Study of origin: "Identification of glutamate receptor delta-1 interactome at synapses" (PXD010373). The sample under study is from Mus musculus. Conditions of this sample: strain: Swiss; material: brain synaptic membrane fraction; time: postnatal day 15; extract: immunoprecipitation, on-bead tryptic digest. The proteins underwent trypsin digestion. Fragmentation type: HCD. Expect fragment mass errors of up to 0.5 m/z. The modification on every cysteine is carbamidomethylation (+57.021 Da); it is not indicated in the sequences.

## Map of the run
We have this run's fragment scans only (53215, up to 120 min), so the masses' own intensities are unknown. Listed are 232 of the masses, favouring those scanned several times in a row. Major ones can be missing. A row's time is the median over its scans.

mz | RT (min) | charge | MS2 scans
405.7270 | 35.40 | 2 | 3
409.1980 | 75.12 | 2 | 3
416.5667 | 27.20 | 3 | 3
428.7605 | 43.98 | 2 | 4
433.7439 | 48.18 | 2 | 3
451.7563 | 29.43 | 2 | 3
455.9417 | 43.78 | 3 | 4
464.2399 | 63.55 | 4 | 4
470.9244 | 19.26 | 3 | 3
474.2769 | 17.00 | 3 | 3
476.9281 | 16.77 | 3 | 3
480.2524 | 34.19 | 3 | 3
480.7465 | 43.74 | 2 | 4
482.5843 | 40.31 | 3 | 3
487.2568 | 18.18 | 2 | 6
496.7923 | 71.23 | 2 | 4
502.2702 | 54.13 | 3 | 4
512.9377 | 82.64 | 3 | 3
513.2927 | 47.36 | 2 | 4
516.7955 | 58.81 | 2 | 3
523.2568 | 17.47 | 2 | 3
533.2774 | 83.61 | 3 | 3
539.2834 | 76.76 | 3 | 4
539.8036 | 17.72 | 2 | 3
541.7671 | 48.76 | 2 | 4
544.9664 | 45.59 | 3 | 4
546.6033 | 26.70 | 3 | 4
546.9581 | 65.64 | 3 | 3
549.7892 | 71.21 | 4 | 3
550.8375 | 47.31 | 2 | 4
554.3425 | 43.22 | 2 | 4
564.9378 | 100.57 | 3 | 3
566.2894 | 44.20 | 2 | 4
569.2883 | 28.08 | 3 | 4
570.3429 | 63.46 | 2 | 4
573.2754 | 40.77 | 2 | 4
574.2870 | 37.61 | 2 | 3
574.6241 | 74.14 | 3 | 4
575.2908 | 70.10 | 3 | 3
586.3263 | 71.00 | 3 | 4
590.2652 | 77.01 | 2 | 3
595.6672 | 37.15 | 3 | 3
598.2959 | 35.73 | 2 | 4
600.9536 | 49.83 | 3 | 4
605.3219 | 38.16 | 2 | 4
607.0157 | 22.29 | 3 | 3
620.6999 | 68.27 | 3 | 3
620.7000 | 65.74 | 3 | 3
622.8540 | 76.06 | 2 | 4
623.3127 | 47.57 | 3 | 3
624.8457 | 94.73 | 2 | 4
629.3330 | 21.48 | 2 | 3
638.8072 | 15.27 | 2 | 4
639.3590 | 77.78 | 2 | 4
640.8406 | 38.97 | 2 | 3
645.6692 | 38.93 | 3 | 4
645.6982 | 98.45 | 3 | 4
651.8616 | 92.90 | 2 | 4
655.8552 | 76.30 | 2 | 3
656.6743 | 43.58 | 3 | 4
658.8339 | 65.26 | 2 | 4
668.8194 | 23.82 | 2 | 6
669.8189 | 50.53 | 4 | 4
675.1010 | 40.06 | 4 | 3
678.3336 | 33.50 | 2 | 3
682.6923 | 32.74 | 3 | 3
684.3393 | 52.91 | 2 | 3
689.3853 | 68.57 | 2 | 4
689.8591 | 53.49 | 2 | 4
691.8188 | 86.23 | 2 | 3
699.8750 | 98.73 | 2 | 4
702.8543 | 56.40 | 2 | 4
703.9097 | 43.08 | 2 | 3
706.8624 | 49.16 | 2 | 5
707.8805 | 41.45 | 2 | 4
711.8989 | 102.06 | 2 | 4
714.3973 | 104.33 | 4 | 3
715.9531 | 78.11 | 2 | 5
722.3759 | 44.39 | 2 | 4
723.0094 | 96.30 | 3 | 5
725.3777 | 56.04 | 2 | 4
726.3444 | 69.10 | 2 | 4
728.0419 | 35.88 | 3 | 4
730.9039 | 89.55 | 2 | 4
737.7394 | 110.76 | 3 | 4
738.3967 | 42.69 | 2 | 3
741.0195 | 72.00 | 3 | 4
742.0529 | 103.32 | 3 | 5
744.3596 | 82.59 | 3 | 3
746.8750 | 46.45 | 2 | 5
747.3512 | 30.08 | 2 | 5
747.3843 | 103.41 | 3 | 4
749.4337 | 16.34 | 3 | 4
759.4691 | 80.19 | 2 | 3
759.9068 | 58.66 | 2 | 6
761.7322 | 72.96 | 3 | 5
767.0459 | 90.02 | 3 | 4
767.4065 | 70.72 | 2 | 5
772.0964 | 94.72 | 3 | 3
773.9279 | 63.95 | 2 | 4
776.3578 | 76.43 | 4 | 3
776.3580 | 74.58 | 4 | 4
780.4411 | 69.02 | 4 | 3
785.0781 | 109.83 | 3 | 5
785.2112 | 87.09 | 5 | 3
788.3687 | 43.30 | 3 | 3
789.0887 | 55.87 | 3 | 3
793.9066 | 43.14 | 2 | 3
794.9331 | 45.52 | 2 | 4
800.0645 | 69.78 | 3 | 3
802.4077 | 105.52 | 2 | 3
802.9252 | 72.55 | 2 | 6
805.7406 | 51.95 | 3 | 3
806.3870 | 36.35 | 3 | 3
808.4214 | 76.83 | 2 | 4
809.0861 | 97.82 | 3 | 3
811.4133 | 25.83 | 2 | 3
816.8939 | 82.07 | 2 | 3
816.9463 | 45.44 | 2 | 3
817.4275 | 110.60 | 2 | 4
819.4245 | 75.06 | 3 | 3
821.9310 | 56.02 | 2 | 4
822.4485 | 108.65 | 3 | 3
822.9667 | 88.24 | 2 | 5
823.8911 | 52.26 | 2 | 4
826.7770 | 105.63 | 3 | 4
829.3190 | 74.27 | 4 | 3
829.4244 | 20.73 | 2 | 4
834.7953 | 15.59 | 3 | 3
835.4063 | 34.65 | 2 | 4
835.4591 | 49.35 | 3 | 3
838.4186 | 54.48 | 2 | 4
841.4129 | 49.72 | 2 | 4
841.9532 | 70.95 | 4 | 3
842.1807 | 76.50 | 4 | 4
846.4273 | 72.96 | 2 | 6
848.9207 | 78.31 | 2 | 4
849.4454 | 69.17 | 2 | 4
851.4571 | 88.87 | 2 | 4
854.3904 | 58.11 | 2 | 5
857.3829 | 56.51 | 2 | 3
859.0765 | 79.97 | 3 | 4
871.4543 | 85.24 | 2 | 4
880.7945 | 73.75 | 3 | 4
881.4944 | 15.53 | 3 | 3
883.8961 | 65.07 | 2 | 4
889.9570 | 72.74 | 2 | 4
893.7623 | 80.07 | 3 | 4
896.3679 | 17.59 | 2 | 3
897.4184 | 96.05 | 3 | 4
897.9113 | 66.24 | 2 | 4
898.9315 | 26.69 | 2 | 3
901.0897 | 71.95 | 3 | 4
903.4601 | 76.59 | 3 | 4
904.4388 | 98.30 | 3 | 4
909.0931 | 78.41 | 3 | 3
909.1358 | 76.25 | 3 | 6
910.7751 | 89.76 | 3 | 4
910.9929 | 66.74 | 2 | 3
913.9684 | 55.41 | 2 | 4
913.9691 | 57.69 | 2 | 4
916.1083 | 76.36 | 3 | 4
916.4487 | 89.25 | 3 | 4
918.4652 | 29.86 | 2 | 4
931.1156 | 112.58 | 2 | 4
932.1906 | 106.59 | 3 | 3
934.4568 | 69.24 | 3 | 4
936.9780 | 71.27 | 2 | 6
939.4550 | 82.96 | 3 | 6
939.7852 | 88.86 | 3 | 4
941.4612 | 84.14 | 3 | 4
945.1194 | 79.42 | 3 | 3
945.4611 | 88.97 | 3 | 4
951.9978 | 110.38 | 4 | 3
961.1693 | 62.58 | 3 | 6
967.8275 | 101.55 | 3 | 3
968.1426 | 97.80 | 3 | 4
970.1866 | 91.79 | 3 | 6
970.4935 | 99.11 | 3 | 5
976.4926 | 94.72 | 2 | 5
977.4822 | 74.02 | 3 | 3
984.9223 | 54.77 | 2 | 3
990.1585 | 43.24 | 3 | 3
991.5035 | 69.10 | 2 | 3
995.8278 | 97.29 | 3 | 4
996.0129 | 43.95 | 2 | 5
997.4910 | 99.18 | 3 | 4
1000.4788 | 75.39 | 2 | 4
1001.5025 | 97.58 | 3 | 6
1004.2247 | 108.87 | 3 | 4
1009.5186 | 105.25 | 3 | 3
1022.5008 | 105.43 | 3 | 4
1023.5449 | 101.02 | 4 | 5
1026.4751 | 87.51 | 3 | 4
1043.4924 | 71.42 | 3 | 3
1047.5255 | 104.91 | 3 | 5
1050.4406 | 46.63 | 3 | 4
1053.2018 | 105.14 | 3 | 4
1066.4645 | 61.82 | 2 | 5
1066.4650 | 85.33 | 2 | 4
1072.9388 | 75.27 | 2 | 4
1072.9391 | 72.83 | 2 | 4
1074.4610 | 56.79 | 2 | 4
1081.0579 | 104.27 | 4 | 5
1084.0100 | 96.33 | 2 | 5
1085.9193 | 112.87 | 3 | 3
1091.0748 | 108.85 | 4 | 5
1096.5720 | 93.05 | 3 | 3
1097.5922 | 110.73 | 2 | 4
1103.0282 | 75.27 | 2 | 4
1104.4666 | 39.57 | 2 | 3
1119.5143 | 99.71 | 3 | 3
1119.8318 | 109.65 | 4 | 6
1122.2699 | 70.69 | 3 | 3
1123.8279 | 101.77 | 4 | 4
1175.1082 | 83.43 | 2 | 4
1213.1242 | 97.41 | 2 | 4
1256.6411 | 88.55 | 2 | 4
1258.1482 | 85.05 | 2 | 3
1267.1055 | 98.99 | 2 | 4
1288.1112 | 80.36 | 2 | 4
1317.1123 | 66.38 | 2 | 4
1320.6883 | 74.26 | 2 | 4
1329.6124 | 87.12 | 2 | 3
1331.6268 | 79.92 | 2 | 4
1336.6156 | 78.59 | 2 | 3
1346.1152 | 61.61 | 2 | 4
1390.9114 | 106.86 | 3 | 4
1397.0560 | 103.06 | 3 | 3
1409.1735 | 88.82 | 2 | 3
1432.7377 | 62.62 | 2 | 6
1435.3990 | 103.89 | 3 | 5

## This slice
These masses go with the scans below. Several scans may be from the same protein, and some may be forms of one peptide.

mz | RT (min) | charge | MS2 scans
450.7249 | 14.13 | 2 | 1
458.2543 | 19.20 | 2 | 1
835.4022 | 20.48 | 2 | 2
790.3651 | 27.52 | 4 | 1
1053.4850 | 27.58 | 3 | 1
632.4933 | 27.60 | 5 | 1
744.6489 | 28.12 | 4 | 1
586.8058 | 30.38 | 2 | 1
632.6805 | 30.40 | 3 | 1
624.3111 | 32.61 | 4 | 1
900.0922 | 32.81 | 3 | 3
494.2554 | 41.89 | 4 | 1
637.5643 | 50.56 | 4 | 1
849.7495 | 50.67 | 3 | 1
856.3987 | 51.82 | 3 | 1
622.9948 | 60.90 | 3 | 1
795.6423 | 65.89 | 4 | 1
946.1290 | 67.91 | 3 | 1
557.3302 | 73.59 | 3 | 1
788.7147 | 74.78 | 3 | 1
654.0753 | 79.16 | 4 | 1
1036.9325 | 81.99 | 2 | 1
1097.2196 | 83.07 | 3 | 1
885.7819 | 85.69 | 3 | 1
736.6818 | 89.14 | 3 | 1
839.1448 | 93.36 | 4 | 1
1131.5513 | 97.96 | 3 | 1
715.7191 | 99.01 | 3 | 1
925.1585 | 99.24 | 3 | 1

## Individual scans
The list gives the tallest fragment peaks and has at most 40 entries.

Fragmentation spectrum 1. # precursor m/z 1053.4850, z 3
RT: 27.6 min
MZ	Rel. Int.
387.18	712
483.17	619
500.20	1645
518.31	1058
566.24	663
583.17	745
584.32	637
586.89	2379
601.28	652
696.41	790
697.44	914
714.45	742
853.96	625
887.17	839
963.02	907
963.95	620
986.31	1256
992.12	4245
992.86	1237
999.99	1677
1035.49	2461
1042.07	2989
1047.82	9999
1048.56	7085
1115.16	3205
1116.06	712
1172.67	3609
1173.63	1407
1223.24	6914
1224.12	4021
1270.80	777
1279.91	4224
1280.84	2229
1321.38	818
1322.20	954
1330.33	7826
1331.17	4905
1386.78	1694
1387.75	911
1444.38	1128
Best match: ANSNLTLTDTEHENTETDHPSSLQNHPR (probable, 90%)
Protein: Teneurin-4 (Tenm4, Q3UHK6)
Peak annotations:
y9: 1035.49
y9(2+): 518.31
y10(2+): 586.89
y17(2+): 999.99
y19(2+): 1115.16
y21(2+): 1223.24
y22(2+): 1279.91
y23(2+): 1330.33
y23(3+): 887.17
y24(2+): 1386.78
y26(3+): 992.12
b4: 387.18
b5: 500.20
b6: 601.28
b7: 714.45
b26(2+): 1444.38
b5-NH3: 483.17
b6-H2O: 583.17
b7-H2O: 696.41
b7-NH3: 697.44
y25(3+) or b26(3+): 963.02
y10 or y20(2+): 1172.67
y23-H2O(2+) or y23-NH3(2+): 1321.38
parent-H2O(3+): 1047.82

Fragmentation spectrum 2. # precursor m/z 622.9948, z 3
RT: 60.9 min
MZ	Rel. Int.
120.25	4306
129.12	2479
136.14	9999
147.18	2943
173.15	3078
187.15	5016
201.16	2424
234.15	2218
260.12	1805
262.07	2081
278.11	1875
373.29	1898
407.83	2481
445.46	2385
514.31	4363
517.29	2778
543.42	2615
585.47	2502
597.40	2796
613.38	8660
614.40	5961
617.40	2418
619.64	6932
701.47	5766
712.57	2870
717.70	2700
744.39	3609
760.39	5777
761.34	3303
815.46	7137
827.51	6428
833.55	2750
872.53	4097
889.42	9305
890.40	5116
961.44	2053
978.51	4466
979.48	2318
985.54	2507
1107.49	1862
Best match: QRGGDVFEYNSAGLLIK (secure, 98%)
Protein: Teneurin-4 (Tenm4, Q3UHK6)
Peak annotations:
y1: 147.18
y2: 260.12
y3: 373.29
y3(2+): 187.15
y5: 543.42
y6: 614.40
y7: 701.47
y8: 815.46
y9: 978.51
y10: 1107.49
b5: 514.31
b6: 613.38
b7: 760.39
b8: 889.42
b8(2+): 445.46
y1-H2O: 129.12
y6-NH3: 597.40
parent-H2O(3+): 617.40
imm(F): 120.25
imm(Y): 136.14
b7 M+1: 761.34
b8 M+1: 890.40
y9 M+1: 979.48

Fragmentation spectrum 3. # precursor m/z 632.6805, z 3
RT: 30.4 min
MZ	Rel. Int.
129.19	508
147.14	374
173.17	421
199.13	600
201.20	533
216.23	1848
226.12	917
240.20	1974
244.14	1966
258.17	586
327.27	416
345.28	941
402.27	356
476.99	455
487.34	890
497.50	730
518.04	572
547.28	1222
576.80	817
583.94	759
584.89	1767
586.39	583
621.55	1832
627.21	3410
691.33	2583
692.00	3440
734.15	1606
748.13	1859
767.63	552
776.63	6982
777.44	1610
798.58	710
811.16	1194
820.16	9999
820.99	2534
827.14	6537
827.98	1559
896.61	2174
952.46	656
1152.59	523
Best match: GSLSGLSQATHTAVVSKPR (probable, 90%)
Protein: Transmembrane and coiled-coil domains protein 2 (Tmcc2, Q80W04)
Peak annotations:
y4: 487.34
y4(2+): 244.14
y5: 586.39
y11(2+): 583.94
y13(2+): 691.33
y14(2+): 748.13
y15(2+): 776.63
y15(3+): 518.04
y16(2+): 820.16
y16(3+): 547.28
y17(3+): 584.89
b3: 258.17
b4: 345.28
b4(2+): 173.17
b5: 402.27
y15-H2O(2+): 767.63
y16-H2O(2+): 811.16
b3-H2O: 240.20
b4-H2O: 327.27

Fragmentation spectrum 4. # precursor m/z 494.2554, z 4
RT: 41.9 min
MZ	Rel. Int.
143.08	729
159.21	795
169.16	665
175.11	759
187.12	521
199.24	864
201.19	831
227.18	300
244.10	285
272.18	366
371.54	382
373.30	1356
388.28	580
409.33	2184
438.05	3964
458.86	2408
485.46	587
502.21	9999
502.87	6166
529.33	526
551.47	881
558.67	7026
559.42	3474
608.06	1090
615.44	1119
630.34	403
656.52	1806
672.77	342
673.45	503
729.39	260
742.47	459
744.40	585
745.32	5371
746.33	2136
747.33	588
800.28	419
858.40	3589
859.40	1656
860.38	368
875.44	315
Best match: DGRVTTDIISVANEDGRR (secure, 99%)
Protein: Teneurin-4 (Tenm4, Q3UHK6)
Peak annotations:
y1: 175.11
y3: 388.28
y6: 746.33
y7(2+): 409.33
y8(2+): 458.86
y9(2+): 502.21
y10(2+): 558.67
y11(2+): 615.44
y12(2+): 672.77
b5: 529.33
b6: 630.34
b7: 745.32
b7(2+): 373.30
b8: 858.40
y6-NH3: 729.39
y7-NH3: 800.28
y6 M+1: 747.33
b8 M+1: 859.40

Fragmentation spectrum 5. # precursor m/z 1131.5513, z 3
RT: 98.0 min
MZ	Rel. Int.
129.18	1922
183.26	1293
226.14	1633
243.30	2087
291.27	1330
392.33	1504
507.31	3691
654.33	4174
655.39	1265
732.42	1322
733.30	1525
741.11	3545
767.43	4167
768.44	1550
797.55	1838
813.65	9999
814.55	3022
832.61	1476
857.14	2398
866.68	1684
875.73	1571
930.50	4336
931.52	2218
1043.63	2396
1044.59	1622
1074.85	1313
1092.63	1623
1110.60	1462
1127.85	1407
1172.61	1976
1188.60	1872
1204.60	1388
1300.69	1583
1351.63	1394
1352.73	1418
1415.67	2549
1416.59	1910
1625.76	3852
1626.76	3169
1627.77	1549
Best match: NKPFLNTQNMYELSSPIDQELYLFDTSGK (secure, 99%)
Protein: Teneurin-4 (Tenm4, Q3UHK6)
Peak annotations:
y3: 291.27
y4: 392.33
y5: 507.31
y6: 654.33
y7: 767.43
y8: 930.50
y9: 1043.63
y10: 1172.61
y11: 1300.69
y12: 1415.67
y14: 1625.76
y14(2+): 813.65
y15(2+): 857.14
b2: 243.30
b10: 1188.60
b11: 1351.63
b12(2+): 741.11
y1-H2O: 129.18
b2-NH3: 226.14
b15-H2O(2+): 875.73
b13(2+) or b7-H2O: 797.55
y6 M+1: 655.39
y7 M+1: 768.44
y8 M+1: 931.52
y9 M+1: 1044.59
b11 M+1: 1352.73
y12 M+1: 1416.59
y14 M+1: 1626.76

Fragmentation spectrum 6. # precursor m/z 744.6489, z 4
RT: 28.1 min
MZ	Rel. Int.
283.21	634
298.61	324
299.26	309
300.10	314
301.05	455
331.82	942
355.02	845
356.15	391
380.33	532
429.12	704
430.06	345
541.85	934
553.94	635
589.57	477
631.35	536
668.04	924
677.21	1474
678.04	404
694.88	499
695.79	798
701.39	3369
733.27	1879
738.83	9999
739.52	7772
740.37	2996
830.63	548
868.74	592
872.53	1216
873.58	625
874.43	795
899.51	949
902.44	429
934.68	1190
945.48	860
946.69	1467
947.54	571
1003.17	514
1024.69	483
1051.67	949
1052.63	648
Best match: LRTPPPPLPHAHTPNQHHAASINSLNR picked at isotope +2 (secure, 98%)
Protein: Teneurin-4 (Tenm4, Q3UHK6)
Peak annotations:
y8: 874.43
y9: 945.48
y10(2+): 541.85
y17(2+): 934.68
y18(2+): 1003.17
y19(2+): 1051.67
y19(3+): 701.39
b5(2+): 283.21
b6(2+): 331.82
b7(2+): 380.33
b8: 872.53
b17(2+): 946.69
b18(3+): 677.21
y20-H2O(3+): 733.27
b8 M+1: 873.58

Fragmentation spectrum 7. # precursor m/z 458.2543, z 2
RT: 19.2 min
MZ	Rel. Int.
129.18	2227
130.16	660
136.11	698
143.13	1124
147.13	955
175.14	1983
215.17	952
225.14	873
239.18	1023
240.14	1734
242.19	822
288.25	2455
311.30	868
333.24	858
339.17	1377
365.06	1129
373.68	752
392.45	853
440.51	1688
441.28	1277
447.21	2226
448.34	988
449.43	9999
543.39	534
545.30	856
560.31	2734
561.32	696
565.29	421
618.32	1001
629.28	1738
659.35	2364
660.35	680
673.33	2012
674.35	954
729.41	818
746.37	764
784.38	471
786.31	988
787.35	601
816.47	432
Best match: QQVLNTGR (secure, 99%)
Protein: Teneurin-4 (Tenm4, Q3UHK6)
Peak annotations:
y1: 175.14
y3: 333.24
y4: 447.21
y5: 560.31
y6: 659.35
y5-NH3: 543.39
b2-H2O: 239.18
b2-NH3: 240.14
b3-NH3: 339.17
b5-H2O: 565.29
y2-NH3 or y4-H2O(2+): 215.17
parent-H2O(2+): 449.43
y5 M+1: 561.32
y6 M+1: 660.35

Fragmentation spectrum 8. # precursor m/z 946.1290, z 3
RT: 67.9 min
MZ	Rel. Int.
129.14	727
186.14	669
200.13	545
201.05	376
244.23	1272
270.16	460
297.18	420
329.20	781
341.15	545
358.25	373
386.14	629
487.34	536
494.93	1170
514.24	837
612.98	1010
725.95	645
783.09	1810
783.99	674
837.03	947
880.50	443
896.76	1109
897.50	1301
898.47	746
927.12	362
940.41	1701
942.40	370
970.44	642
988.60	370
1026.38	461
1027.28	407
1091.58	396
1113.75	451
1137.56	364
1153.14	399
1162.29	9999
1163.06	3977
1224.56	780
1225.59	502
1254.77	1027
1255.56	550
Best match: GAAEGKPSSLFPEDSFIDSGEIDVGRR (secure, 99%)
Protein: Teneurin-4 (Tenm4, Q3UHK6)
Peak annotations:
y4: 487.34
y4(2+): 244.23
y9: 988.60
y9(2+): 494.93
y13(2+): 725.95
y14(2+): 783.09
y16(2+): 896.76
y18(2+): 1026.38
y20(2+): 1113.75
y21(2+): 1162.29
y23(2+): 1254.77
y23(3+): 837.03
b2: 129.14
b3: 200.13
b4: 329.20
b5: 386.14
b6: 514.24
y21-H2O(2+): 1153.14
y25-H2O(3+): 897.50
b10-H2O: 880.50
parent-H2O(3+): 940.41

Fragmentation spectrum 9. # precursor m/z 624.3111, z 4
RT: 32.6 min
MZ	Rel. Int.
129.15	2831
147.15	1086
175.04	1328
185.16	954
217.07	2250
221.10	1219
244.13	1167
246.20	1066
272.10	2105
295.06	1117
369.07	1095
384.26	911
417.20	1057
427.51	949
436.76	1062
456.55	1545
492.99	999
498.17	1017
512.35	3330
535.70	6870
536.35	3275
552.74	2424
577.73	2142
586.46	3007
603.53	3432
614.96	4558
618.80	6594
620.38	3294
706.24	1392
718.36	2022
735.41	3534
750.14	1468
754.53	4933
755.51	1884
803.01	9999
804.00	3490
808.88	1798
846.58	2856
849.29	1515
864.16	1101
Best match: TDVTPSTTSPPSYDSVTKPEKEK (probable, 90%)
Protein: Sodium channel protein type 2 subunit alpha (Scn2a, B1AWN6)
Peak annotations:
y1: 147.15
y12(2+): 706.24
y13(2+): 754.53
y14(2+): 803.01
y14(3+): 535.70
y15(2+): 846.58
b2: 217.07
b4: 417.20
b12(2+): 586.46
y1-H2O: 129.15

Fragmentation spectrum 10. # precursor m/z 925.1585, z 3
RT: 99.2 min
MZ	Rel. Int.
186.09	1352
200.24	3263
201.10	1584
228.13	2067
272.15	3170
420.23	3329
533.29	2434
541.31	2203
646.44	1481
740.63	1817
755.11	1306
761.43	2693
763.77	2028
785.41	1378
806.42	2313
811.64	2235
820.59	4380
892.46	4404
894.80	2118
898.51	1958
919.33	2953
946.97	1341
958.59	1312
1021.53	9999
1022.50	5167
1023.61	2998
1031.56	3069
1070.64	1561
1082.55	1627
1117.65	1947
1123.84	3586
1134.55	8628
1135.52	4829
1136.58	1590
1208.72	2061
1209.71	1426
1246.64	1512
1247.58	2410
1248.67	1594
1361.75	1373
Best match: NLGKQPFLGTLQDNLIEMDILSASR (secure, 99%)
Protein: Teneurin-4 (Tenm4, Q3UHK6)
Peak annotations:
y4: 420.23
y5: 533.29
y6: 646.44
y7: 761.43
y8: 892.46
y9: 1021.53
y10: 1134.55
y11: 1247.58
y12: 1361.75
b2: 228.13
b5: 541.31
b7: 785.41
b8: 898.51
b14(2+): 763.77
b15(2+): 820.59
b14-H2O(2+): 755.11
b15-H2O(2+): 811.64
a2: 200.24
parent-H2O(3+): 919.33
y9 M+1: 1022.50
y10 M+1: 1135.52
y11 M+1: 1248.67

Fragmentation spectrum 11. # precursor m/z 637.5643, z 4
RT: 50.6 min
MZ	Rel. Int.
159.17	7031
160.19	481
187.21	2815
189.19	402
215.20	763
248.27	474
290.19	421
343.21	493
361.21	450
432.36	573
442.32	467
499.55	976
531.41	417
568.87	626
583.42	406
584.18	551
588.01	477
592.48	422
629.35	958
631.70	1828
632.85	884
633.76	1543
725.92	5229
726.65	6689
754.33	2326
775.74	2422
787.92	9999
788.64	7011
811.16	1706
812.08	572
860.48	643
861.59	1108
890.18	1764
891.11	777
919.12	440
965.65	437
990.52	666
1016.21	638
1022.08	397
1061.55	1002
Best match: SVTTQGHELAMMTYHGNSGLLATK (probable, 90%)
Protein: Teneurin-4 (Tenm4, Q3UHK6)
Peak annotations:
y2: 248.27
y4: 432.36
y9: 860.48
y10(2+): 499.55
y12(2+): 631.70
y17(2+): 919.12
y19(2+): 1016.21
y21(3+): 754.33
y22(3+): 787.92
b2: 187.21
b14(2+): 775.74
a2: 159.17

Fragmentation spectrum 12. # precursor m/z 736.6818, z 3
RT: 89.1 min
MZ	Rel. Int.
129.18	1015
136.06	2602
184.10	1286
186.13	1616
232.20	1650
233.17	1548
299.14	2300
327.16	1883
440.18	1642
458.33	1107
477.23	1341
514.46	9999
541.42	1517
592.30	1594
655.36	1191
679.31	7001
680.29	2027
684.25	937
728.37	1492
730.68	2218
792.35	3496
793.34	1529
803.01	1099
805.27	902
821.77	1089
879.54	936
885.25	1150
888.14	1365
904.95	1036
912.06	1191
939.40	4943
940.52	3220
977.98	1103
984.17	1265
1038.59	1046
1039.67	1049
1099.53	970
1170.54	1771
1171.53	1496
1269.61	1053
Best match: YYLATDPMSGAVFLSDTNSR (probable, 90%)
Protein: Teneurin-4 (Tenm4, Q3UHK6)
Peak annotations:
y4: 477.23
y5: 592.30
y6: 679.31
y7: 792.35
y8: 939.40
y9: 1038.59
y17(2+): 885.25
b2: 327.16
b3: 440.18
b10: 1099.53
b11: 1170.54
b12: 1269.61
b10-H2O(2+): 541.42
a2: 299.14
parent-H2O(3+): 730.68
imm(Y): 136.06
y6 M+1: 680.29
y7 M+1: 793.34
y8 M+1: 940.52
b11 M+1: 1171.53

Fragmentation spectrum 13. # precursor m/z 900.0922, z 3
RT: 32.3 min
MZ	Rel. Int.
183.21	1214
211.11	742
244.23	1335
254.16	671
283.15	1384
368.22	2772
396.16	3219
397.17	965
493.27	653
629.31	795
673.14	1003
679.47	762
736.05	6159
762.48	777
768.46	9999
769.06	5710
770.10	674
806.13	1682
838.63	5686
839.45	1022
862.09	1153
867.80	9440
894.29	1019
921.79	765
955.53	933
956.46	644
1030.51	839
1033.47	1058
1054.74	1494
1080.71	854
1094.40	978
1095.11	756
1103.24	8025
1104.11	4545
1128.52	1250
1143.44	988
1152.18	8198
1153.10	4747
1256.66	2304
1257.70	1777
Best match: GGAPLPPSGS[Phospho]KDQAVGAGGEFGGHDKPK (uncertain, 45%); alternatively GGAPLPPS[Phospho]GSKDQAVGAGGEFGGHDKPK (outside chance, 30%); alternatively other (outside chance, 25%)
Too few site-determining ions to place the modification firmly.
Protein: Vesicular inhibitory amino acid transporter (Slc32a1, O35633), if the peptide is right
Peak annotations (best match):
y2: 244.23
y11: 1128.52
y13: 1256.66
y23(2+): 1152.18
y23(3+): 768.46
y25(3+): 838.63
y26(3+): 862.09
b4: 283.15
b5: 396.16
b6: 493.27
y22-H2O(2+): 1094.40
b15-H3PO4(2+): 673.14
a5: 368.22
y22(3+) or y23-H3PO4(3+): 736.05
y22-H3PO4(2+) or y21(2+): 1054.74
y23-H3PO4(2+) or y22(2+): 1103.24
parent-H3PO4(3+): 867.80
parent-H2O(3+): 894.29
b5 M+1: 397.17
y13 M+1: 1257.70

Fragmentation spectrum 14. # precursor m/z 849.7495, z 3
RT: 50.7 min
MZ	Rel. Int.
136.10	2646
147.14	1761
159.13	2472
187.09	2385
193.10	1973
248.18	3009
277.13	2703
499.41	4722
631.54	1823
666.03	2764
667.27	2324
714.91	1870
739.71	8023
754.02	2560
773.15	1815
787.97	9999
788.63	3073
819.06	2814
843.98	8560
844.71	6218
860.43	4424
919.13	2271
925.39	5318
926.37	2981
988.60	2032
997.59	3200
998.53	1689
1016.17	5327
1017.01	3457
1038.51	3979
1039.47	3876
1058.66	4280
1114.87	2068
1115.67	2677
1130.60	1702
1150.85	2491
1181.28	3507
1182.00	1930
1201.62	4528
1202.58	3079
The same neutral mass as scan 11, in a different charge state and at about the same time. The peaks in common include that scan's b2, y2, y9, y12(2+), y17(2+), y19(2+) and y22(3+).
Best match: SVTTQGHELAMMTYHGNSGLLATK (probable, 90%)
Protein: Teneurin-4 (Tenm4, Q3UHK6)
Peak annotations:
y1: 147.14
y2: 248.18
y9: 860.43
y10: 997.59
y12(2+): 631.54
y17(2+): 919.13
y19(2+): 1016.17
y21(2+): 1130.60
y22(2+): 1181.28
y22(3+): 787.97
b2: 187.09
b15(2+): 844.71
b20(2+): 1058.66
b21(2+): 1114.87
b22(2+): 1150.85
a2: 159.13
y10(2+) or b5-H2O: 499.41
parent-H2O(3+): 843.98
imm(Y): 136.10
y10 M+1: 998.53

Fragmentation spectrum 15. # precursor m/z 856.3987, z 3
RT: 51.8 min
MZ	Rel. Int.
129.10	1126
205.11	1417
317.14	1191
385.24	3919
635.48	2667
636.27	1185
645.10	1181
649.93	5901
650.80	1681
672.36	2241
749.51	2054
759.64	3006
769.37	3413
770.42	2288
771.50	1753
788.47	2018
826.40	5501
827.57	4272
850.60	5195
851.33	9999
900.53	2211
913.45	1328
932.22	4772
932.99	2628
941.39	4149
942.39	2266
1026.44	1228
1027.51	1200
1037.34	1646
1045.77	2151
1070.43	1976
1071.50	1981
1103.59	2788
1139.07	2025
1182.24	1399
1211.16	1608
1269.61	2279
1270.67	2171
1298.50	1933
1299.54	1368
Best match: FGSADNIAHLKDPMEDGPPEEAAR (secure, 99%)
Protein: Transmembrane and coiled-coil domains protein 2 (Tmcc2, Q80W04)
Peak annotations:
y3: 317.14
y6: 672.36
y7: 769.37
y7(2+): 385.24
y8: 826.40
y9: 941.39
y10: 1070.43
y12: 1298.50
y12(2+): 649.93
y17(2+): 932.22
y19(2+): 1045.77
y21(3+): 759.64
y22(2+): 1182.24
y22(3+): 788.47
b2: 205.11
b9: 913.45
b10: 1026.44
b12: 1269.61
b12(2+): 635.48
b14(2+): 749.51
parent-H2O(3+): 850.60
y9 M+1: 942.39
b12 M+1: 1270.67
y12 M+1: 1299.54

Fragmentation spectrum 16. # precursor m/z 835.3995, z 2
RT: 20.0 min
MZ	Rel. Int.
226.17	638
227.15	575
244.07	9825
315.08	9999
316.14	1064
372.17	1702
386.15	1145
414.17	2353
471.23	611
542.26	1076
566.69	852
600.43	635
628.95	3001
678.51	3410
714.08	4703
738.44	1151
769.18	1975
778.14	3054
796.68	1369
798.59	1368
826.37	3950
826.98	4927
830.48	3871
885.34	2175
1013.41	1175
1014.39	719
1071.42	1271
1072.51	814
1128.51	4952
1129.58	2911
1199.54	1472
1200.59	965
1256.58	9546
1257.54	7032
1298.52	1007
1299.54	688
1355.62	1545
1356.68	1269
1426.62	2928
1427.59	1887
Best match: DQAVGAGGEFGGHDKPK (secure, 99%)
Protein: Vesicular inhibitory amino acid transporter (Slc32a1, O35633)
Peak annotations:
y3: 372.17
y7: 738.44
y8: 885.34
y10: 1071.42
y11: 1128.51
y12: 1199.54
y12(2+): 600.43
y13: 1256.58
y13(2+): 628.95
y14: 1355.62
y14(2+): 678.51
y16(2+): 778.14
b3: 315.08
b4: 414.17
b5: 471.23
b6: 542.26
b14: 1298.52
a4: 386.15
y2 or b2: 244.07
y15(2+) or b15(2+): 714.08
y15 or b15: 1426.62
parent-H2O(2+): 826.37
y10 M+1: 1072.51
y11 M+1: 1129.58
y12 M+1: 1200.59
y13 M+1: 1257.54
b14 M+1: 1299.54
y14 M+1: 1356.68

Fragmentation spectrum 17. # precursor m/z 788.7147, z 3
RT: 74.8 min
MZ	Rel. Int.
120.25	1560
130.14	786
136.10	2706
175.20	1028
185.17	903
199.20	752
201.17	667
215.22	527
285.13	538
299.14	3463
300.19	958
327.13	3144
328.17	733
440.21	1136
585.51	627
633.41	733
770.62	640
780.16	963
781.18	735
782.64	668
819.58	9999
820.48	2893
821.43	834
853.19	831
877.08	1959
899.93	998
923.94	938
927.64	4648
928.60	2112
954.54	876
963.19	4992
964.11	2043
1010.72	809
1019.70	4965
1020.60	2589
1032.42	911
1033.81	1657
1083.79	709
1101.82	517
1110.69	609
Against scan 12, the neutral mass is about 156.10 Da heavier. Shared peaks include that scan's b2 and b3. Shifted by that mass, divided by the ion's charge: scan 12's y17(2+) to 963.19 (y18(2+) here).
Best match: YYLATDPMSGAVFLSDTNSRR (probable, 90%)
Protein: Teneurin-4 (Tenm4, Q3UHK6)
Peak annotations:
y1: 175.20
y15(2+): 819.58
y16(2+): 877.08
y17(2+): 927.64
y18(2+): 963.19
y19(2+): 1019.70
b2: 327.13
b3: 440.21
y19-H2O(2+): 1010.72
a2: 299.14
imm(F): 120.25
imm(Y): 136.10

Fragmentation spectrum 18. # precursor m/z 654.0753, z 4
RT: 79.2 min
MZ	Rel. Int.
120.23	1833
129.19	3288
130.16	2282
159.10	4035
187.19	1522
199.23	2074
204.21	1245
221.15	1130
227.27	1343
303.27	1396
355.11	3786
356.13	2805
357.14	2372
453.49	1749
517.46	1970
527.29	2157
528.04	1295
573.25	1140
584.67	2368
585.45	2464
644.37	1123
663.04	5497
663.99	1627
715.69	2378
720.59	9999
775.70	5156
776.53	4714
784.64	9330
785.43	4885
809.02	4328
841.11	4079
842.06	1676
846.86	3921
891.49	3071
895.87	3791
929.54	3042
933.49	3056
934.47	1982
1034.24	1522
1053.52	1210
Best match: MKEALSSWLQDGVDGFQFRDVGK (secure, 99%)
Protein: Amino acid transporter heavy chain SLC3A2 (Slc3a2, P10852)
Peak annotations:
y2: 204.21
y3: 303.27
y9: 1053.52
y9(2+): 527.29
y12(2+): 663.04
y13(2+): 720.59
y14(2+): 784.64
y15(2+): 841.11
b5: 573.25
b8: 933.49
y1-H2O: 129.19
y2-NH3: 187.19
imm(F): 120.23
imm(W): 159.10
b8 M+1: 934.47

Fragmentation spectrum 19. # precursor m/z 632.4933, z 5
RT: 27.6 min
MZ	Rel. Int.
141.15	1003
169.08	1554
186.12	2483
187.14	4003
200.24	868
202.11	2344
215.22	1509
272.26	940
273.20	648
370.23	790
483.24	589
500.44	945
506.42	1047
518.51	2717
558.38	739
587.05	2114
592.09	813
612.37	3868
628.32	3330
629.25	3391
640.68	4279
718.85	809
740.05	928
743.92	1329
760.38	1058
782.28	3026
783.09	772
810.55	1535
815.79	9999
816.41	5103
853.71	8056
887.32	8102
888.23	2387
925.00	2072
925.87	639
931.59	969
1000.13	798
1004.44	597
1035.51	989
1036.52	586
The same neutral mass as scan 1, in a different charge state and at about the same time. The peaks in common include that scan's b5, y9, y9(2+), y10(2+), y17(2+) and y23(3+).
Best match: ANSNLTLTDTEHENTETDHPSSLQNHPR (probable, 90%)
Protein: Teneurin-4 (Tenm4, Q3UHK6)
Peak annotations:
y2: 272.26
y9: 1035.51
y9(2+): 518.51
y10(2+): 587.05
y16(2+): 931.59
y17(2+): 1000.13
y19(3+): 743.92
y20(3+): 782.28
y21(3+): 815.79
y22(3+): 853.71
y23(3+): 887.32
y24(3+): 925.00
b2: 186.12
b5: 500.44
y4-NH3: 506.42
b2-NH3: 169.08
b4-NH3: 370.23
b5-NH3: 483.24
parent-H2O(5+): 629.25
y9 M+1: 1036.52

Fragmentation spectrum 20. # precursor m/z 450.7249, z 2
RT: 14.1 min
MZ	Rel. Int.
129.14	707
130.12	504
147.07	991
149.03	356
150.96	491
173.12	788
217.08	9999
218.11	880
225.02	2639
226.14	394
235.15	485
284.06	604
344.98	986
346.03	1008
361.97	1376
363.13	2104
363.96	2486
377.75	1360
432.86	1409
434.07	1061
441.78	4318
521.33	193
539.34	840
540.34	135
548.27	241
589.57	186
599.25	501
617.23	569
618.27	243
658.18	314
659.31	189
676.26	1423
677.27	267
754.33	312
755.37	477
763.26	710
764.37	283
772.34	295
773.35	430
Best match: HSHSPAHK (secure, 99%)
Protein: Teneurin-4 (Tenm4, Q3UHK6)
Peak annotations:
y1: 147.07
y2: 284.06
y5: 539.34
y6: 676.26
y7: 763.26
b2: 225.02
b3: 361.97
b6: 617.23
b7: 754.33
b7(2+): 377.75
y6-H2O: 658.18
b6-H2O: 599.25
parent-H2O(2+): 441.78
y5 M+1: 540.34
b6 M+1: 618.27
y6 M+1: 677.27
y7 M+1: 764.37

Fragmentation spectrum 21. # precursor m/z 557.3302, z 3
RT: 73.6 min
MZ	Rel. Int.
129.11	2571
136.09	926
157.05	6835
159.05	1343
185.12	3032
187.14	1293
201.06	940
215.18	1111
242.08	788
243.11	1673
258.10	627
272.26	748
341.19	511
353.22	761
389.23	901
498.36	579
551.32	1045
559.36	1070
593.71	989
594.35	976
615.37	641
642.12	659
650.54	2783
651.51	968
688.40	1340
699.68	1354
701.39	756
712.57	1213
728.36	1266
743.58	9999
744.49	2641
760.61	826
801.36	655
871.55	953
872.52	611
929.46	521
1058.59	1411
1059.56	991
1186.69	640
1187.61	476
Best match: ALSVLKEQLEAVLEK (secure, 99%)
Protein: Transmembrane protein 94 (Tmem94, Q7TSH8)
Peak annotations:
y3: 389.23
y5: 559.36
y6: 688.40
y7: 801.36
y8: 929.46
y9: 1058.59
y10: 1186.69
y10(2+): 593.71
y11(2+): 650.54
y12(2+): 699.68
y13(2+): 743.58
b2: 185.12
b3: 272.26
y1-H2O: 129.11
y2-H2O: 258.10
b4-H2O: 353.22
a2: 157.05
parent-H2O(3+): 551.32
y9 M+1: 1059.56
y10 M+1: 1187.61

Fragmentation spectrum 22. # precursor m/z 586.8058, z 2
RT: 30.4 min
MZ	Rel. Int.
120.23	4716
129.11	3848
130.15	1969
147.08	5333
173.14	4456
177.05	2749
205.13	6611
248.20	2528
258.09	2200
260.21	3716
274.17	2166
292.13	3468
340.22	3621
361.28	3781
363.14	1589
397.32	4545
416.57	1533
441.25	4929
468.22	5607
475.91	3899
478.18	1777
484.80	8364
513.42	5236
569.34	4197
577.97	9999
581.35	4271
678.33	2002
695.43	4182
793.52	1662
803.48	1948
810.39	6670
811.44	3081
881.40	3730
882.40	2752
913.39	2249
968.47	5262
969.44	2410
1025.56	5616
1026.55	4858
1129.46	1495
Compared with scan 15, this peptide measures about 1394.58 Da lighter. Shared peaks include scan 15's b2 and b9. Moved by the same mass, divided by the ion's charge: that scan's y22(2+) to 484.80 (y9(2+) here).
Best match: FGSADNIAHLK (secure, 99%)
Protein: Transmembrane and coiled-coil domains protein 2 (Tmcc2, Q80W04) (or a close relative)
Peak annotations:
y1: 147.08
y2: 260.21
y3: 397.32
y4: 468.22
y5: 581.35
y6: 695.43
y7: 810.39
y8: 881.40
y8(2+): 441.25
y9: 968.47
y9(2+): 484.80
y10: 1025.56
y10(2+): 513.42
b2: 205.13
b3: 292.13
b4: 363.14
b5: 478.18
b9: 913.39
y1-H2O: 129.11
y6-NH3: 678.33
b3-H2O: 274.17
a2: 177.05
parent-H2O(2+): 577.97
y7 M+1: 811.44
y9 M+1: 969.44

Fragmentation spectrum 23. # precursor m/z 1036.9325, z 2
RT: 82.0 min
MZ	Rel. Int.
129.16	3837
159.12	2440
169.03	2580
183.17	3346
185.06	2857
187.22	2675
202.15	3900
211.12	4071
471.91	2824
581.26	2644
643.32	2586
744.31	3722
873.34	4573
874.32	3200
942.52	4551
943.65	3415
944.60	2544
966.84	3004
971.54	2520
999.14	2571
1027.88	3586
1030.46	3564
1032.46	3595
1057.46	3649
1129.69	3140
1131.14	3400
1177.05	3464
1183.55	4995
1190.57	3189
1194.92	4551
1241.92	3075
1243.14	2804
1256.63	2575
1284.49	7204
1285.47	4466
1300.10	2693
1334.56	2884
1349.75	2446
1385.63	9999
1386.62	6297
Best match: SNENGWTTFYEYDSFGR (probable, 90%)
Protein: Teneurin-4 (Tenm4, Q3UHK6)
Peak annotations:
y5: 581.26
y6: 744.31
y7: 873.34
y9: 1183.55
y10: 1284.49
y11: 1385.63
b2: 202.15
b2-NH3: 185.06
parent-H2O(2+): 1027.88
imm(W): 159.12
y7 M+1: 874.32
y10 M+1: 1285.47
y11 M+1: 1386.62

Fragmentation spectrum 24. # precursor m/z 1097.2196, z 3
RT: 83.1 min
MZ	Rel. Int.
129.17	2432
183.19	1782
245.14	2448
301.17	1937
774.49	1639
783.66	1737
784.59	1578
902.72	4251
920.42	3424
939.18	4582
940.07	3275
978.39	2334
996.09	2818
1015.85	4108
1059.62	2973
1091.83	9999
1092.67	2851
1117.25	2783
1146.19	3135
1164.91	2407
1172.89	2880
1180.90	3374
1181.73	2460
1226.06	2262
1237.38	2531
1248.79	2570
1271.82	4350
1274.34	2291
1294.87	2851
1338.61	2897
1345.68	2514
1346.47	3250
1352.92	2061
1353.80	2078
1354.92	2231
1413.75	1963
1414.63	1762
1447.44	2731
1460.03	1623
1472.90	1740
Best match: DEINETDLKQINPTLGSQEDFKDLLQSAK (probable, 90%)
Protein: Amino acid transporter heavy chain SLC3A2 (Slc3a2, P10852)
Peak annotations:
y7: 774.49
y8: 902.72
y10: 1164.91
y14(2+): 783.66
y17(2+): 939.18
y21(2+): 1180.90
y22(2+): 1237.38
y23(2+): 1294.87
y24(2+): 1345.68
y26(3+): 978.39
b2: 245.14
b12: 1413.75
y1-H2O: 129.17
a11: 1271.82
y18(2+) or b26(3+): 996.09
b12 M+1: 1414.63

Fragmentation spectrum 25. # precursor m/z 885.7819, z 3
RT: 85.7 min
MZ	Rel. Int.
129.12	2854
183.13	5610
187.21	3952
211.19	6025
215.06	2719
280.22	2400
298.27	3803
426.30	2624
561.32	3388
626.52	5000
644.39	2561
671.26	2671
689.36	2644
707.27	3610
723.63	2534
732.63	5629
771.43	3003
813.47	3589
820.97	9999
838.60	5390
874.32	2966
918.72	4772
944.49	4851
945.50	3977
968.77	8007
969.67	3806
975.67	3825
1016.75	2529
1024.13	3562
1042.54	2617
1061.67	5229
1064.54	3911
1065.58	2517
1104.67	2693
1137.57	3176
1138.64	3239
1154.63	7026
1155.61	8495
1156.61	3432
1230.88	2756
Best match: no peptide assigned

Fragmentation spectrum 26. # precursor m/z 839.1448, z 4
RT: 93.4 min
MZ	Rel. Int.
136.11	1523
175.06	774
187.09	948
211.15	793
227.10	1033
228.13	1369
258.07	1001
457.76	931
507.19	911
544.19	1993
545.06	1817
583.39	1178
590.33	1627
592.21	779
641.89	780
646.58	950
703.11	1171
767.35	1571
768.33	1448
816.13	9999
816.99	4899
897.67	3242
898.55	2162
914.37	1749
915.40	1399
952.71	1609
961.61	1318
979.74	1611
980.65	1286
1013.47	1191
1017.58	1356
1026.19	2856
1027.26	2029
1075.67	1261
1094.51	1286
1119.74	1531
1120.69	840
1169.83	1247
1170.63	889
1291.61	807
Best match: VQGYDGFFVTSVEQYPELSDSANNIHFMR picked at isotope +3 (secure, 98%)
Protein: Teneurin-4 (Tenm4, Q3UHK6)
Peak annotations:
y1: 175.06
y3(2+): 227.10
y4: 590.33
y11: 1291.61
y11(2+): 646.58
y12(2+): 703.11
y14(2+): 816.13
y15(2+): 897.67
y16(2+): 961.61
y17(2+): 1026.19
y18(2+): 1075.67
y20(2+): 1169.83
b2: 228.13
b7: 767.35
b8: 914.37
b9: 1013.47
b9(2+): 507.19
b2-NH3: 211.15
imm(Y): 136.11

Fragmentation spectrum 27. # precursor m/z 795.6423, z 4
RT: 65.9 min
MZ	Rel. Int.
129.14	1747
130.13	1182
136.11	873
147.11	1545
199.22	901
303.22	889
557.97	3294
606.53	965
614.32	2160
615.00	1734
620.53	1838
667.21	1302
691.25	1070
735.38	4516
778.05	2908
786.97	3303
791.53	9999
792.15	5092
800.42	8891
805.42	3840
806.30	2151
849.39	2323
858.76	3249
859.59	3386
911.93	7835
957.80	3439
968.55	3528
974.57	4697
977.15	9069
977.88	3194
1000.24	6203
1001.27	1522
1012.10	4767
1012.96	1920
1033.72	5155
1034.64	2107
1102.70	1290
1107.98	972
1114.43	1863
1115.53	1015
Best match: YRYERLEEQLNDLTELHQNEMTNLK (probable, 90%)
Protein: Transmembrane and coiled-coil domains protein 2 (Tmcc2, Q80W04)
Peak annotations:
y1: 147.11
y5: 606.53
y6: 735.38
y7: 849.39
y9: 1114.43
y9(2+): 557.97
y10(2+): 614.32
b10(2+): 691.25
b12(2+): 805.42
b15(2+): 977.15
b16(2+): 1033.72
b18(3+): 778.05
b20(3+): 858.76
y1-H2O: 129.14
b2-NH3: 303.22
b24(3+) or y17-H2O(2+): 1012.10
imm(Y): 136.11
y9 M+1: 1115.53

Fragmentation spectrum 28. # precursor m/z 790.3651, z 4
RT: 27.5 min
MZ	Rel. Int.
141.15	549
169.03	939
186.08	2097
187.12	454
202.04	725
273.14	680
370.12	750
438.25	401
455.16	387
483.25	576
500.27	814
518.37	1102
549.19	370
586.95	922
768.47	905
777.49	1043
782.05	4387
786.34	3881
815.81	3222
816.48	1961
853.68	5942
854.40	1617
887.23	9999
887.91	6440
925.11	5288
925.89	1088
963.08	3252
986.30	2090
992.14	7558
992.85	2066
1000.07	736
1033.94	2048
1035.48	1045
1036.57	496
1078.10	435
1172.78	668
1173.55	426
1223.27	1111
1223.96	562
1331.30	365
Same neutral mass as scan 19, in a different charge state and at about the same time. Shared peaks include that scan's y9(2+), y10(2+), y17(2+), y20(3+), y21(3+), y22(3+), y23(3+) and y24(3+).
Best match: ANSNLTLTDTEHENTETDHPSSLQNHPR (probable, 90%)
Protein: Teneurin-4 (Tenm4, Q3UHK6)
Peak annotations:
y9: 1035.48
y9(2+): 518.37
y10(2+): 586.95
y17(2+): 1000.07
y20(3+): 782.05
y21(2+): 1223.27
y21(3+): 815.81
y22(3+): 853.68
y23(3+): 887.23
y24(3+): 925.11
y26(3+): 992.14
b2: 186.08
b3: 273.14
b5: 500.27
b2-NH3: 169.03
b4-NH3: 370.12
b5-NH3: 483.25
y25(3+) or b26(3+): 963.08
y9 M+1: 1036.57

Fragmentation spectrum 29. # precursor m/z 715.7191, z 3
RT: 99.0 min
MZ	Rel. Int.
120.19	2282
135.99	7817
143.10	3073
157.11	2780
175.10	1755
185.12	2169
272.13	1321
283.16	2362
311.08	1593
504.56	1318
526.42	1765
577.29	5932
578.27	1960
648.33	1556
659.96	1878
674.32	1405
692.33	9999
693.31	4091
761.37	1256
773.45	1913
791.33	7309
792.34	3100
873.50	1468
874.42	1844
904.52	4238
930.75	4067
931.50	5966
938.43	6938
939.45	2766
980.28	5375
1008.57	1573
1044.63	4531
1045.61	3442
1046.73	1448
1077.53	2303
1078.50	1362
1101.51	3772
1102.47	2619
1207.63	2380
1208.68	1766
Best match: GITVDKFGLIYFVDGTMIR (secure, 99%)
Protein: Teneurin-4 (Tenm4, Q3UHK6)
Peak annotations:
y1: 175.10
y5: 577.29
y6: 692.33
y7: 791.33
y8: 938.43
y9: 1101.51
b3: 272.13
b7: 761.37
b9: 931.50
b11: 1207.63
y1-H2O: 157.11
y6-H2O: 674.32
y7-H2O: 773.45
a2: 143.10
b10 or y18(2+): 1044.63
imm(F): 120.19
imm(Y): 135.99
y5 M+1: 578.27
y6 M+1: 693.31
y7 M+1: 792.34
y8 M+1: 939.45
y9 M+1: 1102.47
b11 M+1: 1208.68

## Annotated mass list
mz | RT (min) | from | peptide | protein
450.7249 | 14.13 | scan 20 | HSHSPAHK | Tenm4
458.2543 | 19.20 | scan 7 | QQVLNTGR | Tenm4
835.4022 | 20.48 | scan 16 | DQAVGAGGEFGGHDKPK | Slc32a1
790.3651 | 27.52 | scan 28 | ANSNLTLTDTEHENTETDHPSSLQNHPR | Tenm4
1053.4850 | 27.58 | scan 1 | ANSNLTLTDTEHENTETDHPSSLQNHPR | Tenm4
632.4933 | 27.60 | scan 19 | ANSNLTLTDTEHENTETDHPSSLQNHPR | Tenm4
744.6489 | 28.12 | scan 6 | LRTPPPPLPHAHTPNQHHAASINSLNR picked at isotope +2 | Tenm4
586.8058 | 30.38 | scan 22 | FGSADNIAHLK | Tmcc2 (or a close relative)
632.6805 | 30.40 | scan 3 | GSLSGLSQATHTAVVSKPR | Tmcc2
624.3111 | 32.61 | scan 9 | TDVTPSTTSPPSYDSVTKPEKEK | Scn2a
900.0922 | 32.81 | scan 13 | GGAPLPPSGS[Phospho]KDQAVGAGGEFGGHDKPK (only a guess) | Slc32a1, if the peptide is right
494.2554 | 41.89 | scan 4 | DGRVTTDIISVANEDGRR | Tenm4
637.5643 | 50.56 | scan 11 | SVTTQGHELAMMTYHGNSGLLATK | Tenm4
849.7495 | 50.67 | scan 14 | SVTTQGHELAMMTYHGNSGLLATK | Tenm4
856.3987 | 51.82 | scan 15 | FGSADNIAHLKDPMEDGPPEEAAR | Tmcc2
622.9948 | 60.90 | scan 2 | QRGGDVFEYNSAGLLIK | Tenm4
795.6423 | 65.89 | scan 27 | YRYERLEEQLNDLTELHQNEMTNLK | Tmcc2
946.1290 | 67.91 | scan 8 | GAAEGKPSSLFPEDSFIDSGEIDVGRR | Tenm4
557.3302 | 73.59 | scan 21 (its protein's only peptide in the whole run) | ALSVLKEQLEAVLEK | Tmem94 (rests on one peptide)
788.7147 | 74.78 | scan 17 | YYLATDPMSGAVFLSDTNSRR | Tenm4
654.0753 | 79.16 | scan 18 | MKEALSSWLQDGVDGFQFRDVGK | Slc3a2
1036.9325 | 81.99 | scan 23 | SNENGWTTFYEYDSFGR | Tenm4
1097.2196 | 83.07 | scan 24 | DEINETDLKQINPTLGSQEDFKDLLQSAK | Slc3a2
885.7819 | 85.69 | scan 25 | not assigned | -
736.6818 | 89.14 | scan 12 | YYLATDPMSGAVFLSDTNSR | Tenm4
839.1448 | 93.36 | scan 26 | VQGYDGFFVTSVEQYPELSDSANNIHFMR picked at isotope +3 | Tenm4
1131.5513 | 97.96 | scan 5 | NKPFLNTQNMYELSSPIDQELYLFDTSGK | Tenm4
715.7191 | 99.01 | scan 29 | GITVDKFGLIYFVDGTMIR | Tenm4
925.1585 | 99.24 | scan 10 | NLGKQPFLGTLQDNLIEMDILSASR | Tenm4

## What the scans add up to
- Scans 1, 2, 4, 5, 6, 7, 8, 10, 11, 12, 14, 17, 19, 20, 23, 26, 28 and 29: 15 peptides of Teneurin-4 (Tenm4, Q3UHK6). These scans cover residues 148-202, 251-275, 417-443, 1275-1303, 1354-1372, 1568-1596, 1664-1704, 2265-2281, 2578-2595 and 2728-2764 of its 2771 residues.
- Scans 3, 15, 22 and 27: 4 peptides of Transmembrane and coiled-coil domains protein 2 (Tmcc2, Q80W04). These scans cover residues 405-423, 433-456 and 557-581 of its 706 residues. 1 of the peptides could also come from a close relative.
- Scans 18 and 24: 2 peptides of Amino acid transporter heavy chain SLC3A2 (Slc3a2, P10852). These scans cover residues 163-191 and 224-246 of its 526 residues.